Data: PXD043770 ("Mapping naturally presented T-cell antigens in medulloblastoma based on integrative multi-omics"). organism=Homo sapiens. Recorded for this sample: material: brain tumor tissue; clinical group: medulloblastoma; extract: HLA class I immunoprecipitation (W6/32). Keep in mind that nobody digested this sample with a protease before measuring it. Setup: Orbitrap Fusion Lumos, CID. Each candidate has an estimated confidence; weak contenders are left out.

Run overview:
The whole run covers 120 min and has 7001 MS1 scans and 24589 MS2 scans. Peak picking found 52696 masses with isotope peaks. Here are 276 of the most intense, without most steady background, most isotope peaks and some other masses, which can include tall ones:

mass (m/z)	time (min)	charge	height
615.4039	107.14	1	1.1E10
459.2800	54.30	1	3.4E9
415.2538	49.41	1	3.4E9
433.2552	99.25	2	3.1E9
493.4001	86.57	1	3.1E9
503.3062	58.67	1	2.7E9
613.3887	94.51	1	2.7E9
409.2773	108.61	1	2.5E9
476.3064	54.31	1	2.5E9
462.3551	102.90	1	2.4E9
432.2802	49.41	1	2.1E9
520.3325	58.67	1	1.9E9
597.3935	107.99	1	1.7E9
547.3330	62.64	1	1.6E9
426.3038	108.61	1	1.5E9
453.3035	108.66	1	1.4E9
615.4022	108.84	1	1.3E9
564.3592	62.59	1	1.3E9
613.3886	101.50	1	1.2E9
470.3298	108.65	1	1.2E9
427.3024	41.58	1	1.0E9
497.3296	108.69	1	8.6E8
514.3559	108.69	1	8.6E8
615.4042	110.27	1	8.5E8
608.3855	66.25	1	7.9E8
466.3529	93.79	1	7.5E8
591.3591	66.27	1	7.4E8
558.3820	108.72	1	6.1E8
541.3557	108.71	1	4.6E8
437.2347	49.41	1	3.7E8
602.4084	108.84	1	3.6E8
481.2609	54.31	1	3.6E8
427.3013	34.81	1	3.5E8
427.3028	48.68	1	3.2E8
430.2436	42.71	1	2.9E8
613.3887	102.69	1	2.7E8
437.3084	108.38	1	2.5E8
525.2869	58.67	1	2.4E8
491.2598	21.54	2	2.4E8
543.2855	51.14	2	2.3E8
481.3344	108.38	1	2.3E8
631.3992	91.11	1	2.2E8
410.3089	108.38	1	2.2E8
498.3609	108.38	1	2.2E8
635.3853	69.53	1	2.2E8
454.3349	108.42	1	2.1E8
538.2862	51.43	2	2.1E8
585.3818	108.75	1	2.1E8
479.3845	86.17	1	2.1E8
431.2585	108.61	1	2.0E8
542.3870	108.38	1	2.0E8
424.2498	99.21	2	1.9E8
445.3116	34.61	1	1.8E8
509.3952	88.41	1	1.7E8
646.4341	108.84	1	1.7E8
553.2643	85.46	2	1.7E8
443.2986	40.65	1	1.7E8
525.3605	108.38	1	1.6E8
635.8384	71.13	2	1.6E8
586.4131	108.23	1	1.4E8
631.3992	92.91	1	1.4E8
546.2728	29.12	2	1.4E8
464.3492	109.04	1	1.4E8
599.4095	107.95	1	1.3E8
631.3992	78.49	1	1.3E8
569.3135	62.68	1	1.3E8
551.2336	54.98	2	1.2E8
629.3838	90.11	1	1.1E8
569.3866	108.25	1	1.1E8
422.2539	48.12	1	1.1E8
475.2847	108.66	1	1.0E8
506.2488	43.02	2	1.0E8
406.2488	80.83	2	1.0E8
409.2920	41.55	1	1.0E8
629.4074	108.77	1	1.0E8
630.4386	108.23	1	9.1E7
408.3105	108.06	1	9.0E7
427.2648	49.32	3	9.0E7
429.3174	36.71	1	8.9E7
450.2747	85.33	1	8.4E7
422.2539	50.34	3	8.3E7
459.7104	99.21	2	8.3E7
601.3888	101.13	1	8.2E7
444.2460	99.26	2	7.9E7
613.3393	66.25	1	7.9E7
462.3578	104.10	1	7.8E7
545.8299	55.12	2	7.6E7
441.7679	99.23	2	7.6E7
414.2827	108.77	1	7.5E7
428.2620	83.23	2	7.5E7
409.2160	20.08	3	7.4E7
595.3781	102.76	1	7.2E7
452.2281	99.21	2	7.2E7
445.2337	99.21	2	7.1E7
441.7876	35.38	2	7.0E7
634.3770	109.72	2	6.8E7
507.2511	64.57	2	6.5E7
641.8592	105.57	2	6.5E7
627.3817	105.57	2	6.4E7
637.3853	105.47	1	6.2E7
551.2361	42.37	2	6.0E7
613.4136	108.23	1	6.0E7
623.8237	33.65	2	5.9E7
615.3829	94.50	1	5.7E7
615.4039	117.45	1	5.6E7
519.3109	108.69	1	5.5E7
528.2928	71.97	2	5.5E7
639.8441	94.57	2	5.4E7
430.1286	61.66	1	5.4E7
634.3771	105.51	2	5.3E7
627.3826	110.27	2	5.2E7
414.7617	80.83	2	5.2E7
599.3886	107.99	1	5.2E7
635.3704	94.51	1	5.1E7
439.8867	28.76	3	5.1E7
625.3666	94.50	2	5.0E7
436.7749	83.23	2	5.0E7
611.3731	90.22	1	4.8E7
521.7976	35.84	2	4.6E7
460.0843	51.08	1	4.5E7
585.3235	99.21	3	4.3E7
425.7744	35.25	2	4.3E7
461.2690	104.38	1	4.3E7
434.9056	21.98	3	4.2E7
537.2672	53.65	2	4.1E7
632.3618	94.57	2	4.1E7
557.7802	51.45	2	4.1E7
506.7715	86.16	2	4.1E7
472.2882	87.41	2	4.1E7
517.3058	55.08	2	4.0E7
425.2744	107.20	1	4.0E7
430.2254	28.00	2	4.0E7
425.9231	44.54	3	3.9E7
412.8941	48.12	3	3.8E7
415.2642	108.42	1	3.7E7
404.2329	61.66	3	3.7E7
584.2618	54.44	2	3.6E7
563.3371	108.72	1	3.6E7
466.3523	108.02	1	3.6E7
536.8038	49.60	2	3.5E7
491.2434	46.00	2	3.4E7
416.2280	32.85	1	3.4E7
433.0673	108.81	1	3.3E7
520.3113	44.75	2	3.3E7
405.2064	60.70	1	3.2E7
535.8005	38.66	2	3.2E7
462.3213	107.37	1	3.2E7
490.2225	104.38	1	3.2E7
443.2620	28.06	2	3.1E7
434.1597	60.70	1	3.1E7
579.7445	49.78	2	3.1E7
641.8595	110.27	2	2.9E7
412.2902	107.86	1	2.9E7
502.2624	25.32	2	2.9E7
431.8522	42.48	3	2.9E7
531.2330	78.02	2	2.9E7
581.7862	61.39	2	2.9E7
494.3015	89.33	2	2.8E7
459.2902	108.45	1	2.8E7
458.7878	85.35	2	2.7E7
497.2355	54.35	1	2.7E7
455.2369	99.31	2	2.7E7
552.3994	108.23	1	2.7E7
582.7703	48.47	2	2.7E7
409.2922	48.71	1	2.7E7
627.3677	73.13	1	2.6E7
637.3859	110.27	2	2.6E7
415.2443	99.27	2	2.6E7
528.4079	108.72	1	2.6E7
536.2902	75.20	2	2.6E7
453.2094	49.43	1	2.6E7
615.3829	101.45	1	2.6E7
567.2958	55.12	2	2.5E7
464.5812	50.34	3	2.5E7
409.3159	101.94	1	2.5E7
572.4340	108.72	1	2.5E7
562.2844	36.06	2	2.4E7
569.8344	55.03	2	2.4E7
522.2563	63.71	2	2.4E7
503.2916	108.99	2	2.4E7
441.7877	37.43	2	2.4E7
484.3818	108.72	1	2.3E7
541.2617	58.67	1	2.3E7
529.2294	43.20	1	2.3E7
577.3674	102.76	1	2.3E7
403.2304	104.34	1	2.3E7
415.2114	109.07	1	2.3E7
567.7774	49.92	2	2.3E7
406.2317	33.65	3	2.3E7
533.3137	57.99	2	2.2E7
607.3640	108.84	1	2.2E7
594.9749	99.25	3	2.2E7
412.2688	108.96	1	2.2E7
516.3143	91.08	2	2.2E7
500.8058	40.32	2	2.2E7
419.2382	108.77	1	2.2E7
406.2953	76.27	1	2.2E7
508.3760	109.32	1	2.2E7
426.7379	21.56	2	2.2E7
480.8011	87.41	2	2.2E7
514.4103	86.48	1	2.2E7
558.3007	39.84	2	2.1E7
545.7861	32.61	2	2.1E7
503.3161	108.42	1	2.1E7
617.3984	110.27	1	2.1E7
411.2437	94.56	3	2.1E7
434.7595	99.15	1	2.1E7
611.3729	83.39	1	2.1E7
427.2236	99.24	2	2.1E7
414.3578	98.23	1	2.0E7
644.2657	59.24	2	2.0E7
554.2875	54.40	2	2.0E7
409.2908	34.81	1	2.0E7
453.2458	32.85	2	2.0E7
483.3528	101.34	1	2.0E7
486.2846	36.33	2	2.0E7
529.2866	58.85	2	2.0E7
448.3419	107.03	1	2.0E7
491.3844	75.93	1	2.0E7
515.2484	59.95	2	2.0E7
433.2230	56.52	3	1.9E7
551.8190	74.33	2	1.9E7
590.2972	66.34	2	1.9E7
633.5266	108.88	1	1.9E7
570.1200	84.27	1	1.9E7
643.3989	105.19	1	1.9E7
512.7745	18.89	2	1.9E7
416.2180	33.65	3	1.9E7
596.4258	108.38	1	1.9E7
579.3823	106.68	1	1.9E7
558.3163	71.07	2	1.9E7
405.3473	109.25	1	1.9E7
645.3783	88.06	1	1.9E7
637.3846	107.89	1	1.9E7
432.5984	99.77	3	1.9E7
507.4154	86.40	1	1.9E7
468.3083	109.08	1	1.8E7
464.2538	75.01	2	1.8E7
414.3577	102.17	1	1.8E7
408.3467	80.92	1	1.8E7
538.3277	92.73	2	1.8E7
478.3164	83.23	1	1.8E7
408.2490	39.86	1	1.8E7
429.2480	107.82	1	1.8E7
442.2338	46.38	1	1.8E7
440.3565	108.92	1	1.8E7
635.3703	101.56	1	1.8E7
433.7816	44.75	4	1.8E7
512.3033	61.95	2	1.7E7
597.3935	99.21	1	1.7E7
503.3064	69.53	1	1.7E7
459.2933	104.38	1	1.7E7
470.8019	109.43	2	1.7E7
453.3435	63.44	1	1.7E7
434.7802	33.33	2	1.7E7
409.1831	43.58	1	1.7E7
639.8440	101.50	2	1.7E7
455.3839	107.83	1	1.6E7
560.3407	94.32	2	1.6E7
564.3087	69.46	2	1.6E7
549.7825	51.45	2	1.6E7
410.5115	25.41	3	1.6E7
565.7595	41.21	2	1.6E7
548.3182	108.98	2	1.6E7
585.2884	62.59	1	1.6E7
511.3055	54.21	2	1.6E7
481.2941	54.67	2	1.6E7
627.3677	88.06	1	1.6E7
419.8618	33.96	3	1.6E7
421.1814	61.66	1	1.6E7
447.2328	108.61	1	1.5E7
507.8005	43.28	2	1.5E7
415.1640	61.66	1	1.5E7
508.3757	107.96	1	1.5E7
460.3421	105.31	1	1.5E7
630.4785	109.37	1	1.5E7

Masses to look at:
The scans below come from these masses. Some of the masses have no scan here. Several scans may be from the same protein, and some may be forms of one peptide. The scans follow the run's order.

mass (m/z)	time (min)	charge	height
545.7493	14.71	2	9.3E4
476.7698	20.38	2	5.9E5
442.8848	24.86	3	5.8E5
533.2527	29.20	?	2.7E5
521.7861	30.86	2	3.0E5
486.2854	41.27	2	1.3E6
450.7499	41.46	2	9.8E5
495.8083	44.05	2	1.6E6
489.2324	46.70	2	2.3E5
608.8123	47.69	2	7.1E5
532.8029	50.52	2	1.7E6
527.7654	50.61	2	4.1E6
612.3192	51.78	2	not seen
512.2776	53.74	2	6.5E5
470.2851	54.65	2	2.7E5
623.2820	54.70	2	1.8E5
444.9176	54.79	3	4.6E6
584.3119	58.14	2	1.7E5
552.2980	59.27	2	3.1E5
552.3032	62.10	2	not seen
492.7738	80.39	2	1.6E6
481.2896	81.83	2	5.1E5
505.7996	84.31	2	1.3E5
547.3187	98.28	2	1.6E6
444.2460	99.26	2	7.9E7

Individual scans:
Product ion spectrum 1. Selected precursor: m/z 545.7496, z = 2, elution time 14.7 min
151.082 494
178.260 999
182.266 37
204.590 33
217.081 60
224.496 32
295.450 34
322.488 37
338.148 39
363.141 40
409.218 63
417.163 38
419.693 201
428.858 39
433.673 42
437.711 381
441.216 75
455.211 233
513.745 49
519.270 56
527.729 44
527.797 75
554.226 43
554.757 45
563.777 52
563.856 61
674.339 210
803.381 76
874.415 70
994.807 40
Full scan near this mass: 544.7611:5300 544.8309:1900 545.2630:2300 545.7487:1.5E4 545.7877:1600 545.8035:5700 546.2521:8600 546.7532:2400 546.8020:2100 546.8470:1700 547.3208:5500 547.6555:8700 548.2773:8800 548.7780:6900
Assigned peaks: 217.081: b2; 338.148: int. AEH; 409.218: y3; 417.163: b4; 419.693: b7 2+; 437.711: y7 2+; 455.211: b8 2+; 519.270: y4-H2O; 554.226: b5; 674.339: y5; 803.381: y6; 874.415: y7
First choice: SEAEHQRAY 99%

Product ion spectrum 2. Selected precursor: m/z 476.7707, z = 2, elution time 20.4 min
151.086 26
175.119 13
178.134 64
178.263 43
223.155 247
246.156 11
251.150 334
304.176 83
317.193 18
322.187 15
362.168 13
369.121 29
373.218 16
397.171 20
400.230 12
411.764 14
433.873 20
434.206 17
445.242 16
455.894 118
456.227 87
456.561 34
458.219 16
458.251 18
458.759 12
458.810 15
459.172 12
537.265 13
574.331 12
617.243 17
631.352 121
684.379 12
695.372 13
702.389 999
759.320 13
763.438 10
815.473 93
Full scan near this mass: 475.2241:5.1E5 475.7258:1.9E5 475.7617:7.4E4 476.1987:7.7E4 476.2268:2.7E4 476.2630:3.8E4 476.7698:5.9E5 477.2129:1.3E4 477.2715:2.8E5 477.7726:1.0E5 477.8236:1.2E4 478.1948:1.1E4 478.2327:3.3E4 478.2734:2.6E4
Assigned peaks: 175.119: y1; 223.155: a2; 251.150: b2; 304.176: b3-H2O; 322.187: b3; 574.331: y5; 631.352: y6; 684.379: y7-H2O; 702.389: y7; 815.473: y8
First choice: HIAGSVNVR 99%

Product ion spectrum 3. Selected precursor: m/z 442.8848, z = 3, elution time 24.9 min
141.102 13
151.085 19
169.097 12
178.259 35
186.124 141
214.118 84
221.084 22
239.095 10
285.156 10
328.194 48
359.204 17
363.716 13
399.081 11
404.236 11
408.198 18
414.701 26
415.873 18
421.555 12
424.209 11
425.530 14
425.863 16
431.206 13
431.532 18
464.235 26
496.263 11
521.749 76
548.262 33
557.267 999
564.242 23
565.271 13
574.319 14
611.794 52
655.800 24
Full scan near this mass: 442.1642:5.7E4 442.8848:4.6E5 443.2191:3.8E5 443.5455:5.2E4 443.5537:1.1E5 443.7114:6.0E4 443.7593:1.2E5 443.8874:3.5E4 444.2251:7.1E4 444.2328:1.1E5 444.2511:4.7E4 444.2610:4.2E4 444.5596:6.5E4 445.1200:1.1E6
Assigned peaks: 186.124: a2; 214.118: b2; 285.156: b3; 464.235: y8 2+; 521.749: y9 2+; 548.262: y10-H2O 2+; 557.267: y10 2+
First choice: NVADSFSRTSRS 65%; else NVADVTDHGTAAR 25%
The evidence is split between these peptides.

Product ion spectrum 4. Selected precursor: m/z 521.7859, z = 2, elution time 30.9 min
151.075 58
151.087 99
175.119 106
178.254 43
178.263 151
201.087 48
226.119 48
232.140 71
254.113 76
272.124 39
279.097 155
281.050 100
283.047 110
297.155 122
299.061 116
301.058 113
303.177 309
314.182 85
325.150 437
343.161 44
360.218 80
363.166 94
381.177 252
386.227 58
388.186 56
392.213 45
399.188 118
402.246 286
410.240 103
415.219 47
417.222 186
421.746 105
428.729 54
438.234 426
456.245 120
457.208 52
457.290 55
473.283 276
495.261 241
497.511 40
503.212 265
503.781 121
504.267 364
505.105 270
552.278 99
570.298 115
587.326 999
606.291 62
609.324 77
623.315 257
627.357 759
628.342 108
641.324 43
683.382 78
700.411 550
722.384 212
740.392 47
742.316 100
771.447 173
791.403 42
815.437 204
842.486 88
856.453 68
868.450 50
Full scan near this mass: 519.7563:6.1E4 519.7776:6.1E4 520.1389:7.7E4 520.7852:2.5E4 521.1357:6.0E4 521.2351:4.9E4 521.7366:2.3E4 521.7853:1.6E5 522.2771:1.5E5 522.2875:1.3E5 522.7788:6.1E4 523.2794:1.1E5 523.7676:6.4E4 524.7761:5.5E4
Assigned peaks: 175.119: y1; 201.087: b2; 254.113: b3-H2O; 272.124: b3; 303.177: y2; 325.150: b4-H2O; 343.161: b4; 386.227: y7 2+; 402.246: y3; 421.746: y8 2+; 438.234: b5-H2O; 456.245: b5; 473.283: y4; 552.278: b6-H2O; 587.326: y5; 623.315: b7-H2O; 641.324: b7; 683.382: y6-NH3; 700.411: y6; 722.384: b8-H2O; 740.392: b8; 771.447: y7; 842.486: y8; 868.450: b9
First choice: EAAALNAVQR 99%

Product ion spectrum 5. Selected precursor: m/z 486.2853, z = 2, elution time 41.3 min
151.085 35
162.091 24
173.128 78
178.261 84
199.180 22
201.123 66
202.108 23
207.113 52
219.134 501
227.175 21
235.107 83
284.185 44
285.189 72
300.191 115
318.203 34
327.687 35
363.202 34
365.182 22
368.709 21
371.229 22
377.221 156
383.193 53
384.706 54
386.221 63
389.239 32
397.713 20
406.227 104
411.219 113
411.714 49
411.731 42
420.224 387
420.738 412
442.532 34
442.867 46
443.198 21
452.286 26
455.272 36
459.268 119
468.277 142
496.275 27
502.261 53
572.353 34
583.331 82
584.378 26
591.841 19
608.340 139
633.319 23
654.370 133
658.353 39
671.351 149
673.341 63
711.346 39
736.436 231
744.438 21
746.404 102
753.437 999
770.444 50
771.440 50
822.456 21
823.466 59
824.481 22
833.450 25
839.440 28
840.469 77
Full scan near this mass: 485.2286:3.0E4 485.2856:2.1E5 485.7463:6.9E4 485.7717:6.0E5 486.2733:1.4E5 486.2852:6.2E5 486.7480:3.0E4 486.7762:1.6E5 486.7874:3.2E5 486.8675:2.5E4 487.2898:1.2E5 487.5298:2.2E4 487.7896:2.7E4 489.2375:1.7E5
Assigned peaks: 201.123: y2-H2O; 219.134: y2; 300.191: y3-H2O; 318.203: y3; 327.687: b6 2+; 368.709: b7-NH3 2+; 371.229: y4-H2O; 377.221: b7 2+; 389.239: y4; 411.731: b8-H2O 2+; 420.738: b8 2+; 455.272: b4; 583.331: b5; 654.370: b6; 753.437: b7; 822.456: b8-H2O; 840.469: b8
First choice: RANIQAVSL 99%
Likely co-fragmented peptide: FSKPPNPAL (2+, m/z 485.77): 235.107: b2; 363.202: b3; 608.340: y6; 671.351: b6; 736.436: y7; 823.466: y8; 839.440: b8

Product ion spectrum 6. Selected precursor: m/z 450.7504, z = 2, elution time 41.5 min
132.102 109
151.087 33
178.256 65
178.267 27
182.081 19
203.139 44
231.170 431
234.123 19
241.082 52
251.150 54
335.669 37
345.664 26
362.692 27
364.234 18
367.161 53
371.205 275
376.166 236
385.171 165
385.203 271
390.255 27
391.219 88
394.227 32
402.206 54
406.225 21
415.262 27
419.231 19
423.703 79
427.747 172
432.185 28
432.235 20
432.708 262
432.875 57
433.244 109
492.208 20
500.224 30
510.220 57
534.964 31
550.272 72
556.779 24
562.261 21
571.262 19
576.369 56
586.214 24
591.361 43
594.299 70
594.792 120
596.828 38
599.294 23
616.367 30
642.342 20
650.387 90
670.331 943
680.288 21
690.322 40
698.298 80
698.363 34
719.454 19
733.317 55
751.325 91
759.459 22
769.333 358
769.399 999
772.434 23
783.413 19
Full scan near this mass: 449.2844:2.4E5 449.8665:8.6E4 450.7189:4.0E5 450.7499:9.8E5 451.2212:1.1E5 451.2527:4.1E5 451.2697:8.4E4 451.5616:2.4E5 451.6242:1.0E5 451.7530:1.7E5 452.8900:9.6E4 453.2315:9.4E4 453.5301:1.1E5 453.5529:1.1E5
Assigned peaks: 132.102: y1; 231.170: y2; 335.669: b7 2+; 385.203: b8 2+; 500.224: b5; 571.262: b6; 670.331: b7; 769.399: b8; 772.434: y7
First choice: AGAYHAVVL 99%
Likely co-fragmented peptide: EEGPPSTAI (2+, m/z 450.72): 203.139: y2; 391.219: y4; 510.220: b5; 642.342: y7; 698.298: b7; 769.333: b8

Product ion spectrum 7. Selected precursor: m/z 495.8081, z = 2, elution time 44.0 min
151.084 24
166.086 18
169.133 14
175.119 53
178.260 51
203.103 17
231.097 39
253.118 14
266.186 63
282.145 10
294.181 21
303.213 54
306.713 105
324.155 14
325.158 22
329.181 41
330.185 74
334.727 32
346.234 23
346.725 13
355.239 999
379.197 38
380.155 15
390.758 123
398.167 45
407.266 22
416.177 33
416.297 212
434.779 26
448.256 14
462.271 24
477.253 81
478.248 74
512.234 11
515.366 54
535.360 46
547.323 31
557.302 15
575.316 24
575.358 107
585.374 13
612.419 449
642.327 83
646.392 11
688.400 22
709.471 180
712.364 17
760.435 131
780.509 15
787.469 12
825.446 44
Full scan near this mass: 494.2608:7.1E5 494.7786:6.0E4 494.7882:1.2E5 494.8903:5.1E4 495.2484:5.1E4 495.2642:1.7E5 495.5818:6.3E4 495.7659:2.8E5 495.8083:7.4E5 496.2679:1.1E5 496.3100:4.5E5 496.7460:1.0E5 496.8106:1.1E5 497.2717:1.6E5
Assigned peaks: 175.119: y1; 282.145: b3; 294.181: int. PPV; 303.213: y2; 306.713: y5 2+; 346.725: y6-NH3 2+; 355.239: y6 2+; 379.197: b4; 390.758: y7 2+; 416.297: y3; 515.366: y4; 535.360: int. PPVLK; 547.323: a6; 557.302: b6-H2O; 575.316: b6; 612.419: y5; 688.400: b7; 709.471: y6; 780.509: y7
First choice: (-17.03)-QVAPPVLKR 99%
Likely co-fragmented peptide: TEGGAPAKLF (2+, m/z 495.77): 166.086: y1; 231.097: b2; 407.266: y3; 416.177: b5; 575.358: y5; 646.392: y6; 712.364: b8; 760.435: y8; 825.446: b9

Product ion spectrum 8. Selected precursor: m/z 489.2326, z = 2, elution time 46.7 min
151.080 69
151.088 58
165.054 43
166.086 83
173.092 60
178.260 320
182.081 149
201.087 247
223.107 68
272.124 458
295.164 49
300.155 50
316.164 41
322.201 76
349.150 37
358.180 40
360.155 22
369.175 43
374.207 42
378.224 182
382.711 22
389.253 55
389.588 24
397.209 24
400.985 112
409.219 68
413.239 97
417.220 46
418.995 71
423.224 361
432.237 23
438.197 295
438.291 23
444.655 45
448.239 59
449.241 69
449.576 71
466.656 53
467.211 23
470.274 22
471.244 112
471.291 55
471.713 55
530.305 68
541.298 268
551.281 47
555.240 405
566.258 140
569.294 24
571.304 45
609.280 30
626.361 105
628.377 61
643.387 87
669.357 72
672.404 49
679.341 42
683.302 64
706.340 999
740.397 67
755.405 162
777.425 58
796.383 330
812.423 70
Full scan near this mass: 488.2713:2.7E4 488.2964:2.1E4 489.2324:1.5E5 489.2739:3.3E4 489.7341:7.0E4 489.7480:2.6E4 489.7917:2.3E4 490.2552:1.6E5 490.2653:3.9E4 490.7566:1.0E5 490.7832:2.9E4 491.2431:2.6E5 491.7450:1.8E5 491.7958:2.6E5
Assigned peaks: 173.092: a2; 182.081: y1; 201.087: b2; 272.124: b3; 295.164: y2; 369.175: b4; 423.224: y3; 555.240: b6; 683.302: b7; 706.340: y6; 796.383: b8
First choice: AEAPGEQLY 99%

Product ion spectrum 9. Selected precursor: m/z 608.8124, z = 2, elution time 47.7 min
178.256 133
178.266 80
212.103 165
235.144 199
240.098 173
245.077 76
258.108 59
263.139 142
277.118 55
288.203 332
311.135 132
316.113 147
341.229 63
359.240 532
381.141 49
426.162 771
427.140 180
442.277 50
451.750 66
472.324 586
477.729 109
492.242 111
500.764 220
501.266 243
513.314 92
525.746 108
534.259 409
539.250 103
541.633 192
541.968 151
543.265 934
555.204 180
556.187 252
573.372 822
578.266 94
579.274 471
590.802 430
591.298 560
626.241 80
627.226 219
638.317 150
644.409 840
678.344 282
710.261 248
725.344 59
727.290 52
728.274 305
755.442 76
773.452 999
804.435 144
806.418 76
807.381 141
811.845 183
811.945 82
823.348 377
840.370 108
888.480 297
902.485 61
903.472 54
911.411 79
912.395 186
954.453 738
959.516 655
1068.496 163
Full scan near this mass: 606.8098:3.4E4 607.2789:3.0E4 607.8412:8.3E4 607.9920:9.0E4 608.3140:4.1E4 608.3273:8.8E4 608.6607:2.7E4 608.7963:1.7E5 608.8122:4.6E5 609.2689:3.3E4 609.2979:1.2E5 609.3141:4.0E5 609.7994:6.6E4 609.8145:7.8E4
Assigned peaks: 240.098: b2-H2O; 245.077: int. DE; 258.108: b2; 288.203: y2; 311.135: b3-H2O; 316.113: int. EAD; 341.229: y3-H2O; 359.240: y3; 426.162: b4-H2O; 442.277: int. TLAR; 472.324: y4; 534.259: b10-H2O 2+; 543.265: b10 2+; 555.204: b5-H2O; 556.187: b5-NH3; 573.372: y5; 626.241: b6-H2O; 627.226: b6-NH3; 644.409: y6; 727.290: b7-H2O; 728.274: b7-NH3; 755.442: y7-H2O; 773.452: y7; 840.370: b8-H2O; 888.480: y8; 911.411: b9-H2O; 912.395: b9-NH3; 959.516: y9; 1068.496: b10-NH3
First choice: QEADEATLARL 99%
Likely co-fragmented peptide: YVFEVSTSER (2+, m/z 608.80): 263.139: b2; 492.242: y4; 539.250: b4; 579.274: y5; 638.317: b5; 678.344: y6; 807.381: y7; 954.453: y8

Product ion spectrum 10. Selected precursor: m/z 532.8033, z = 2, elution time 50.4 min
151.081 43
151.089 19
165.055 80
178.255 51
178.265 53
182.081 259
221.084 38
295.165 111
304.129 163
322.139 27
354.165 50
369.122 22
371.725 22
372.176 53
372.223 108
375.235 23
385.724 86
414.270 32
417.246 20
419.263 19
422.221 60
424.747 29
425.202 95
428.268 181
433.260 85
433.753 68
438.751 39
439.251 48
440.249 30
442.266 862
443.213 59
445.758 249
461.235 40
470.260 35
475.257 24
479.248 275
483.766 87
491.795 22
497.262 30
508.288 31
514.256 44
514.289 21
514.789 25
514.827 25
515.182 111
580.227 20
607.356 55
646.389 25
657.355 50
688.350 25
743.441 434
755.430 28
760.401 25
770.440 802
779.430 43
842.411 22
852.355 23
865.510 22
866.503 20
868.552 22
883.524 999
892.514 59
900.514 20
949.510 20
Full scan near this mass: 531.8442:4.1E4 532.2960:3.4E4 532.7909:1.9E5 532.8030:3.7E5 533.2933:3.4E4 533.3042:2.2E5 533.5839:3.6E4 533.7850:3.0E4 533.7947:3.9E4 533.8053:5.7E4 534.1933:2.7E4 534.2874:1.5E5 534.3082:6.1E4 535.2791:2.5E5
Assigned peaks: 182.081: y1; 295.165: y2; 385.724: b7 2+; 414.270: b4; 433.260: b8-H2O 2+; 433.753: b8-NH3 2+; 442.266: b8 2+; 470.260: int. DQLI; 657.355: b6; 770.440: b7; 779.430: y6; 865.510: b8-H2O; 866.503: b8-NH3; 883.524: b8; 892.514: y7
First choice: ATLKDQLIY 99%

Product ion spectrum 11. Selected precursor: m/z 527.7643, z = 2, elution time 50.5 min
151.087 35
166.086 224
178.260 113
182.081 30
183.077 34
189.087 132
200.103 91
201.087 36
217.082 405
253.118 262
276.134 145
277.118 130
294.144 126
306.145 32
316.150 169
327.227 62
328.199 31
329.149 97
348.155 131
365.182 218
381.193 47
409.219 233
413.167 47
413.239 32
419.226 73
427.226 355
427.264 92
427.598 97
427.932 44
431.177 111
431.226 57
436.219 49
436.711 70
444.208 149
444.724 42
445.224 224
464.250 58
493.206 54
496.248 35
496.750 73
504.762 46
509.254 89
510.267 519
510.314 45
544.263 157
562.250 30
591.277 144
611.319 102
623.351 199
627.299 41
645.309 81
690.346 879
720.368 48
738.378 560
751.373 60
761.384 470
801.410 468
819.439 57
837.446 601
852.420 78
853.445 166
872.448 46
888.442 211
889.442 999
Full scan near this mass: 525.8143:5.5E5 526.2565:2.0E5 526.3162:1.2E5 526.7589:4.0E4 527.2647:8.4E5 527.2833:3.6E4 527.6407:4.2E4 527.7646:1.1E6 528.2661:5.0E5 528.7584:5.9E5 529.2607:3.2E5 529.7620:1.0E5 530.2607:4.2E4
Assigned peaks: 166.086: y1; 276.134: y2-H2O; 277.118: y2-NH3; 294.144: y2; 348.155: y3-NH3; 365.182: y3; 381.193: b7 2+; 436.219: b8-H2O 2+; 436.711: b8-NH3 2+; 444.208: b4; 445.224: b8 2+; 464.250: y4; 591.277: b5; 611.319: y5; 690.346: b6; 761.384: b7; 889.442: b8
First choice: KEGEFVAQF 99%
Likely co-fragmented peptide: SEVDLTRSF (2+, m/z 527.26): 217.082: b2; 253.118: y2; 316.150: b3; 409.219: y3; 431.177: b4; 510.267: y4; 544.263: b5; 623.351: y5; 645.309: b6; 738.378: y6; 801.410: b7; 837.446: y7; 888.442: b8

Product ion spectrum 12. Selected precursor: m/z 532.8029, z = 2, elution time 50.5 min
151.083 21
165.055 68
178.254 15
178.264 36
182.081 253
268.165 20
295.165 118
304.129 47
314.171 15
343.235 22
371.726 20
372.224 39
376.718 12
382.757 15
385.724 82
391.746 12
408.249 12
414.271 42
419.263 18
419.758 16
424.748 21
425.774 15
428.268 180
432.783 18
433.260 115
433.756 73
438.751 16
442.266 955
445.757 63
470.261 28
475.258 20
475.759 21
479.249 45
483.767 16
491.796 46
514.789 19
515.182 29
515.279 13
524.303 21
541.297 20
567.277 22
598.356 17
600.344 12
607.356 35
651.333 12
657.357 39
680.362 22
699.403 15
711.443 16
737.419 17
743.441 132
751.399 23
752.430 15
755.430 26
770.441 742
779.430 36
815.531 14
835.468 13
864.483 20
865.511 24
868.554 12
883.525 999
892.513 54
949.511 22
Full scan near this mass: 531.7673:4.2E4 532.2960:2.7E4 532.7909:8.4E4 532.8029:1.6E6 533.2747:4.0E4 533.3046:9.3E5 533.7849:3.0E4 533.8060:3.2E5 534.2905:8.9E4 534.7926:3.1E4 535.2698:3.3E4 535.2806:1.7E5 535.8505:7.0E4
The same precursor as scan 10 and at about the same time. The peaks in common include that scan's b7, b7 2+, b8, b8 2+, y1, y2, y6 and y7.
Assigned peaks: 182.081: y1; 268.165: b3-H2O; 295.165: y2; 343.235: int. TLK; 376.718: b7-H2O 2+; 385.724: b7 2+; 408.249: y3; 414.271: b4; 433.260: b8-H2O 2+; 433.756: b8-NH3 2+; 442.266: b8 2+; 470.261: int. DQLI; 651.333: y5; 657.357: b6; 752.430: b7-H2O; 770.441: b7; 779.430: y6; 865.511: b8-H2O; 883.525: b8; 892.513: y7
First choice: ATLKDQLIY 99%

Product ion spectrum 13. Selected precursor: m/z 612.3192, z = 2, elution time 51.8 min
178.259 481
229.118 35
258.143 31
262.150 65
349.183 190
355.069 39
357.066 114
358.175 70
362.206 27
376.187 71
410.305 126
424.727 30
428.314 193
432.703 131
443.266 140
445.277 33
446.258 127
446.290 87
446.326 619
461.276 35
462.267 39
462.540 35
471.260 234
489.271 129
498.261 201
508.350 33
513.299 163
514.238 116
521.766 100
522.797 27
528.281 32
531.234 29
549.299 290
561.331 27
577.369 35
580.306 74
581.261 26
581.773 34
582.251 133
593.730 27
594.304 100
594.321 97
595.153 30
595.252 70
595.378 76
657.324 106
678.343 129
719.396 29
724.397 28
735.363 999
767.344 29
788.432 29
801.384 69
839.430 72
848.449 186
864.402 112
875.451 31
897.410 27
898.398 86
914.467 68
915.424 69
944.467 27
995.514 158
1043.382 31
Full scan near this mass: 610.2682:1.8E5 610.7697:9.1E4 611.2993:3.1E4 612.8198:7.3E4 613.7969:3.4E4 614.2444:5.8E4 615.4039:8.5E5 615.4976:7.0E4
Assigned peaks: 229.118: b2; 262.150: y2; 349.183: y3; 358.175: b3-H2O; 376.187: b3; 424.727: y8 2+; 461.276: a4; 462.267: y4; 471.260: b4-H2O; 489.271: b4; 498.261: y9 2+; 528.281: b5-H2O; 549.299: y5; 657.324: b6-H2O; 678.343: y6; 735.363: y7; 848.449: y8; 875.451: b8; 944.467: b9-H2O; 995.514: y9
First choice: EVFIGESLSSR 99%

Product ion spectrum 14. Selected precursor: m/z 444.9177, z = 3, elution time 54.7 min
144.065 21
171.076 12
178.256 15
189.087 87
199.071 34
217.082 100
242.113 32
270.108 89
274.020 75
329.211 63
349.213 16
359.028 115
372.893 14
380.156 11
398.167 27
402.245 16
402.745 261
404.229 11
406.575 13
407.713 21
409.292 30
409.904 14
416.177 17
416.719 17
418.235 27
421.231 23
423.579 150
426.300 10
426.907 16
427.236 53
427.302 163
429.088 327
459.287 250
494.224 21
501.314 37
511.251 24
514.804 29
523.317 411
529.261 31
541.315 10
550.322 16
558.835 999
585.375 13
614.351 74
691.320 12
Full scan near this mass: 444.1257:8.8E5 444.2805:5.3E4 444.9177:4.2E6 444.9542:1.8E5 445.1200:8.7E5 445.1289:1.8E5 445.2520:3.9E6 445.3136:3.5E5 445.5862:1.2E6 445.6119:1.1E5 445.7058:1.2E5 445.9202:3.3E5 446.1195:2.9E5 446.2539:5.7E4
Assigned peaks: 189.087: a2; 199.071: b2-H2O; 217.082: b2; 270.108: b3-H2O; 329.211: y5 2+; 349.213: y8 3+; 372.893: y9 3+; 398.167: b4-H2O; 402.245: y3; 402.745: y6 2+; 406.575: y10 3+; 407.713: b7-H2O 2+; 416.177: b4; 416.719: b7 2+; 459.287: y7 2+; 501.314: y4; 511.251: b5-H2O; 514.804: y8-NH3 2+; 523.317: y8 2+; 529.261: b5; 550.322: y9-NH3 2+; 558.835: y9 2+
First choice: DTAQIFRVNLR 99%

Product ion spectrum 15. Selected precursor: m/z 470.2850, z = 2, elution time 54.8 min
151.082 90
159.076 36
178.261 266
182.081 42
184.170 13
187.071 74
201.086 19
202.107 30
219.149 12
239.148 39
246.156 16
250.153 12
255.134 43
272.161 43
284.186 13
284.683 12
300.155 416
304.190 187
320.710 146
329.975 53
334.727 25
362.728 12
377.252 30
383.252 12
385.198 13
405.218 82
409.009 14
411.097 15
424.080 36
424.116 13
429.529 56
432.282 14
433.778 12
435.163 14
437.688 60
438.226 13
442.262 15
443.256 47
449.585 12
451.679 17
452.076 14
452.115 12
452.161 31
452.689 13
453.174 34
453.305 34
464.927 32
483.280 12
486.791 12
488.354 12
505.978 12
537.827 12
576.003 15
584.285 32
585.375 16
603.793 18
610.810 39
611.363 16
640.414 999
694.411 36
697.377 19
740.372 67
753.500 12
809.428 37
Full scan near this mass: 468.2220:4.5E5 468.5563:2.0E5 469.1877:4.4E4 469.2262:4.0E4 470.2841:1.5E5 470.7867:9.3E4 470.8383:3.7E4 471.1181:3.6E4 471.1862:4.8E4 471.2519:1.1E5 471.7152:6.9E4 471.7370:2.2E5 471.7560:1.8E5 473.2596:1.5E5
Assigned peaks: 159.076: a2; 187.071: b2; 246.156: y2; 272.161: a3; 300.155: b3; 320.710: y6 2+; 377.252: y7 2+; 640.414: y6; 694.411: b7; 753.500: y7
First choice: DAIPLAIAR 80%

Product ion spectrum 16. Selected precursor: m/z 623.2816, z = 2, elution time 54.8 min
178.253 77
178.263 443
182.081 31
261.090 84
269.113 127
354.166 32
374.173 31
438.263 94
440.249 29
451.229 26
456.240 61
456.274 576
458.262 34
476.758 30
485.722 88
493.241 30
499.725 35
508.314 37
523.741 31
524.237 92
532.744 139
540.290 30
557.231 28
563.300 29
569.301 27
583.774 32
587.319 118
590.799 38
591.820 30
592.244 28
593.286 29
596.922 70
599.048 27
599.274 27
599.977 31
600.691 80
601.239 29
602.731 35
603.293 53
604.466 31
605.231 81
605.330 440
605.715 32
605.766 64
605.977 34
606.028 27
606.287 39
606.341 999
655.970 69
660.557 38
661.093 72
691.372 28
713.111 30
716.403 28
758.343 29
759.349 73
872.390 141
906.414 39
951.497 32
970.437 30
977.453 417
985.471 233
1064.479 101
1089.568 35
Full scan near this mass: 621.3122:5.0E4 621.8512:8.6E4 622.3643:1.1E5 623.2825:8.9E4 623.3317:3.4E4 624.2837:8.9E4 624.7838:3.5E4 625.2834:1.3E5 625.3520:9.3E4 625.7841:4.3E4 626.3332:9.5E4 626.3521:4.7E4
Assigned peaks: 182.081: y1; 261.090: b2; 269.113: y2; 374.173: b3; 493.241: y8 2+; 523.741: b9-H2O 2+; 524.237: b9-NH3 2+; 532.744: b9 2+; 758.343: y6; 759.349: b6; 872.390: y7; 906.414: b7; 977.453: b8; 985.471: y8; 1064.479: b9
First choice: MELNDRFASY 99%

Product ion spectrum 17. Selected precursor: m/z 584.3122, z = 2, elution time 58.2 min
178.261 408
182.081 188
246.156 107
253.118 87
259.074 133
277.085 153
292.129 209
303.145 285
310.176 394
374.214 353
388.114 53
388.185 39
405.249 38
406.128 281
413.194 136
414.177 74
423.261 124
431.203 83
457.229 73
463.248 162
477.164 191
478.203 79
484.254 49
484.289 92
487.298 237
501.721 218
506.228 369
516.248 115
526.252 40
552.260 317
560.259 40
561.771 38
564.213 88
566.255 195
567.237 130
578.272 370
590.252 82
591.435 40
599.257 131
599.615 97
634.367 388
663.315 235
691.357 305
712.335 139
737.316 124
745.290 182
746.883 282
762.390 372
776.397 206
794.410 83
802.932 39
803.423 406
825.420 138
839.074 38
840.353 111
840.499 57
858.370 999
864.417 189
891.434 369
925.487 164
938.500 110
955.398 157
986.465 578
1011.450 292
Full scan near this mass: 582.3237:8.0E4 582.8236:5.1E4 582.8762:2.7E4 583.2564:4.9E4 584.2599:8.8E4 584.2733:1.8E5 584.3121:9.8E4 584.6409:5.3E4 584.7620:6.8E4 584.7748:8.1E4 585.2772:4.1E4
Assigned peaks: 246.156: y2; 374.214: y3; 388.185: b3-H2O; 463.248: y7 2+; 487.298: y4; 516.248: b4-H2O; 634.367: y5; 663.315: b5-H2O; 776.397: b6-H2O; 794.410: b6; 925.487: y7
First choice: EIYQFLQAR 99%
Likely co-fragmented peptide: GVM(+15.99)DYYLKY (2+, m/z 584.27): 182.081: y1; 310.176: y2; 423.261: y3; 745.290: b6; 858.370: b7; 864.417: y6; 986.465: b8; 1011.450: y7

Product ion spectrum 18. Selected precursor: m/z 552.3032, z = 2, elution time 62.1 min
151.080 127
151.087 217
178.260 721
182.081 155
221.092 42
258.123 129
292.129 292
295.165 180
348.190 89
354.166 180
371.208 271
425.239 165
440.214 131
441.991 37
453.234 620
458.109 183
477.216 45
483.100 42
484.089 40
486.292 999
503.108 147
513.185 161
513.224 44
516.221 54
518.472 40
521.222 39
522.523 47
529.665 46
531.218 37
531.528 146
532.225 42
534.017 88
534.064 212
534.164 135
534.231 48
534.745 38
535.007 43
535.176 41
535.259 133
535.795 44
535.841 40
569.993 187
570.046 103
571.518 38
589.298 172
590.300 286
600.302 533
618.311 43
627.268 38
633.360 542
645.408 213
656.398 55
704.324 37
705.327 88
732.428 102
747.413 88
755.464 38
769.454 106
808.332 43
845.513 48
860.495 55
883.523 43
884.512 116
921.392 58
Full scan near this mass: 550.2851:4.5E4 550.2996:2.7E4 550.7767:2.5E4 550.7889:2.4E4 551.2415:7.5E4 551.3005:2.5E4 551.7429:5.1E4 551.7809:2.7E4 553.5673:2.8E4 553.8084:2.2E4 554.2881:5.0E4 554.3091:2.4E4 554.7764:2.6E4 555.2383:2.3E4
Assigned peaks: 354.166: b3-H2O; 453.234: b4-H2O; 486.292: y4; 600.302: b5-H2O; 618.311: b5; 633.360: y5; 732.428: y6; 845.513: y7
First choice: EEIVFPEKL 99%

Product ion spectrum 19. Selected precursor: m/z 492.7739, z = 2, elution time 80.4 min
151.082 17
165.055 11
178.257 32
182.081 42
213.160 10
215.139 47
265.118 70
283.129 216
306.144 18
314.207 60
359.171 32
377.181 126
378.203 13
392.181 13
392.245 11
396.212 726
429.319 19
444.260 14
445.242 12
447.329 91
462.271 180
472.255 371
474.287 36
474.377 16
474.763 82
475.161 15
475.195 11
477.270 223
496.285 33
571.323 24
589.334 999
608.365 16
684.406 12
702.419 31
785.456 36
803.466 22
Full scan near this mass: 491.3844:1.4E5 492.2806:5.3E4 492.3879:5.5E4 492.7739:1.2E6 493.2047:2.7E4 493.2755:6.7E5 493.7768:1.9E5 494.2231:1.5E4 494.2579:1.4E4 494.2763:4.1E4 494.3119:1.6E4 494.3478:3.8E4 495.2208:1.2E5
Assigned peaks: 182.081: y1; 213.160: int. IV; 215.139: int. LT; 265.118: y2-H2O; 283.129: y2; 306.144: b3; 314.207: int. VLT; 359.171: b4-H2O; 377.181: b4; 378.203: y3-H2O; 396.212: y3; 472.255: b5-H2O; 477.270: y4-H2O; 571.323: b6-H2O; 589.334: b6; 608.365: y5; 684.406: b7-H2O; 702.419: b7; 785.456: b8-H2O; 803.466: b8
First choice: GFTAIVLTY 99%

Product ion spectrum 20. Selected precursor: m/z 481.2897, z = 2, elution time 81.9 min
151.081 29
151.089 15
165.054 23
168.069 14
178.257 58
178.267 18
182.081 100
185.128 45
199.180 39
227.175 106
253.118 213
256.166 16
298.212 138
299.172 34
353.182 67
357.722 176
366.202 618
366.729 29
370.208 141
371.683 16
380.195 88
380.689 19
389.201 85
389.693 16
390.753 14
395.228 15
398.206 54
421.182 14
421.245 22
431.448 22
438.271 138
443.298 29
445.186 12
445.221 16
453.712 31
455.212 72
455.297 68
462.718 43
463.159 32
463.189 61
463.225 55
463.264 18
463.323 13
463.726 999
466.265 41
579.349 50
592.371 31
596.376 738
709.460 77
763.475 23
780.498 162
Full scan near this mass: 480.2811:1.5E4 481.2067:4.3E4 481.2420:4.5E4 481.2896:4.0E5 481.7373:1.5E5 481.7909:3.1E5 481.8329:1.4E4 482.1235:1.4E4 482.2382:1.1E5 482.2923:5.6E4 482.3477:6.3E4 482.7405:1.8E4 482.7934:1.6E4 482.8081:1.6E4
Assigned peaks: 182.081: y1; 185.128: b2; 199.180: int. LI-CO; 227.175: int. LI; 253.118: y2; 298.212: int. ALI; 299.172: b3; 353.182: b4-NH3; 366.202: y3; 370.208: b4; 466.265: b5-NH3; 579.349: b6-NH3; 592.371: y5; 596.376: b6; 709.460: b7; 763.475: b8-NH3; 780.498: b8
First choice: ALNALILAY 99%

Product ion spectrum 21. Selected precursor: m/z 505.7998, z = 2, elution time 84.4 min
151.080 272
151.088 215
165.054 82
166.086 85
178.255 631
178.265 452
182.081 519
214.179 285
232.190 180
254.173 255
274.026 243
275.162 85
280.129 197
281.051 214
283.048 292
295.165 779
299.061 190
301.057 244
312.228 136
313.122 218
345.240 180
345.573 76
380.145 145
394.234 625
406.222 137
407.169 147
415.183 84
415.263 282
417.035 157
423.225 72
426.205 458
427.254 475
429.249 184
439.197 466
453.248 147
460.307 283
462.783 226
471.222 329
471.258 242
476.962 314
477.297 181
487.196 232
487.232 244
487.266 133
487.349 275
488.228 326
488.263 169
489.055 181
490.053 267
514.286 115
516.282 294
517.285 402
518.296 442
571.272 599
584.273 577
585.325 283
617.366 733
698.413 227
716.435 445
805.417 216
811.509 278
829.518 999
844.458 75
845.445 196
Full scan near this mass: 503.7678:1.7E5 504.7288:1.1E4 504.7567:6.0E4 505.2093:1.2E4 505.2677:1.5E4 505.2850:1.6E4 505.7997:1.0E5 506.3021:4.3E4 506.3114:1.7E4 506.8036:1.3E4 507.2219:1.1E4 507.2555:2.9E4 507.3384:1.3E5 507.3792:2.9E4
Assigned peaks: none made
First choice: unidentified

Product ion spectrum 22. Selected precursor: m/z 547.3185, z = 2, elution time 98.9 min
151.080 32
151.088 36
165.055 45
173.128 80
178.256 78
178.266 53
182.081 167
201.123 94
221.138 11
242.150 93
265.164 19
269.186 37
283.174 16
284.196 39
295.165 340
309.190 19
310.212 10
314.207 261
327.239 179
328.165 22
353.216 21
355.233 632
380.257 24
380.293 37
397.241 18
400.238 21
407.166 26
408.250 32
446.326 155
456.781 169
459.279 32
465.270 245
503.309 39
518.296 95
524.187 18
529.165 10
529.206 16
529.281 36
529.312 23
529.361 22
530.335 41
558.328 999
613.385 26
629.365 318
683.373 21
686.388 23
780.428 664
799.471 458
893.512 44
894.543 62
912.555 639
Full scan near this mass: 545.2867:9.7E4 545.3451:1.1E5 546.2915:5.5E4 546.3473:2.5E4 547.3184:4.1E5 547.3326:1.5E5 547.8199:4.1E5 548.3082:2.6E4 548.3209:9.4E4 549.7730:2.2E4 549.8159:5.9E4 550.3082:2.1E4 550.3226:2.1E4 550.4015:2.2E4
Assigned peaks: 173.128: a2; 182.081: y1; 201.123: b2; 242.150: int. AGL; 284.196: int. GLL; 295.165: y2; 310.212: int. VLP; 314.207: b3; 355.233: int. AGLL; 408.250: y3; 465.270: y4; 530.335: a5; 558.328: b5; 629.365: b6; 683.373: y6; 686.388: b7; 780.428: y7; 799.471: b8; 893.512: y8; 894.543: b9-H2O; 912.555: b9
First choice: TVLPFAGLLY 99%

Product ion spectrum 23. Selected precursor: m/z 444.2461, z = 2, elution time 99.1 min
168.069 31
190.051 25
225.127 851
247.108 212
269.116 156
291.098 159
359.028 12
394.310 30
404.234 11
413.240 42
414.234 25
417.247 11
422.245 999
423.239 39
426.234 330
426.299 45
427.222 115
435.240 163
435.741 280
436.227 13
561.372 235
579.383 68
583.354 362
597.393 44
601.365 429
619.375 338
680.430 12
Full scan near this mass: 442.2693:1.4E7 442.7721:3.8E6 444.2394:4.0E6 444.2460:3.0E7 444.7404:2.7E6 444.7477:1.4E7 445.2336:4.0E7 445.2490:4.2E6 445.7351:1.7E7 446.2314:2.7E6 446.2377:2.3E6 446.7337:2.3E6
Assigned peaks: none made
First choice: no peptide assigned

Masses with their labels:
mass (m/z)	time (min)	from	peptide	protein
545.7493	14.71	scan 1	SEAEHQRAY	HLA-E
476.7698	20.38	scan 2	HIAGSVNVR	DUSP1
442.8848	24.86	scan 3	NVADSFSRTSRS (uncertain)	-
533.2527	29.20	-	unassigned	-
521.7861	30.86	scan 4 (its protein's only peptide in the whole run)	EAAALNAVQR	ANKRD11 (or a close relative) (rests on one peptide)
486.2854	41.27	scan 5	RANIQAVSL	CHMP2A
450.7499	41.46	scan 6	AGAYHAVVL	DUSP1
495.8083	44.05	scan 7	(-17.03)-QVAPPVLKR	EMC1
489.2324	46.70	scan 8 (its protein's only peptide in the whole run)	AEAPGEQLY	C19orf25 (rests on one peptide)
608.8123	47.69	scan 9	QEADEATLARL	GFAP
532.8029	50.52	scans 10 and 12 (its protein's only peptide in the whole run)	ATLKDQLIY	LDHA (rests on one peptide)
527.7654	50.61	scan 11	KEGEFVAQF	PA2G4
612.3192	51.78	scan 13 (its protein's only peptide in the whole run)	EVFIGESLSSR	NADK2 (rests on one peptide)
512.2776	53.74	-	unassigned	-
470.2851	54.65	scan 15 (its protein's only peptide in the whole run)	DAIPLAIAR (uncertain)	CRACD, if the peptide is right (rests on one peptide)
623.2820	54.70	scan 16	MELNDRFASY	GFAP
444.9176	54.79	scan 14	DTAQIFRVNLR	HLA-E
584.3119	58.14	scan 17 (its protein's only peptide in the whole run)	EIYQFLQAR	FOXF2 (rests on one peptide)
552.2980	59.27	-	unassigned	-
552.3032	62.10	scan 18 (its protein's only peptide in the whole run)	EEIVFPEKL	ADAMTS4 (rests on one peptide)
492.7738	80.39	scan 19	GFTAIVLTY	EXT2
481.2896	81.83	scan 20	ALNALILAY	ATP13A1
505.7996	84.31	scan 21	unassigned	-
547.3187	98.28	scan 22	TVLPFAGLLY	ATP13A1
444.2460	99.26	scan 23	unassigned	-

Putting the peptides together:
- Scans 1 and 14: 2 peptides of HLA class I histocompatibility antigen, alpha chain E (HLA-E, P13747). These scans cover residues 90-100 and 172-180 of its 358 residues.
- Scans 2 and 6: 2 peptides of Dual specificity protein phosphatase 1 (DUSP1, P28562). These scans cover residues 39-47 and 77-85 of its 367 residues.
- Scans 9 and 16: 2 peptides of Glial fibrillary acidic protein (GFAP, P14136). These scans cover residues 74-83 and 174-184 of its 432 residues.
- Scans 20 and 22: 2 peptides of Endoplasmic reticulum transmembrane helix translocase (ATP13A1, Q9HD20). These scans cover residues 66-75 and 992-1000 of its 1204 residues.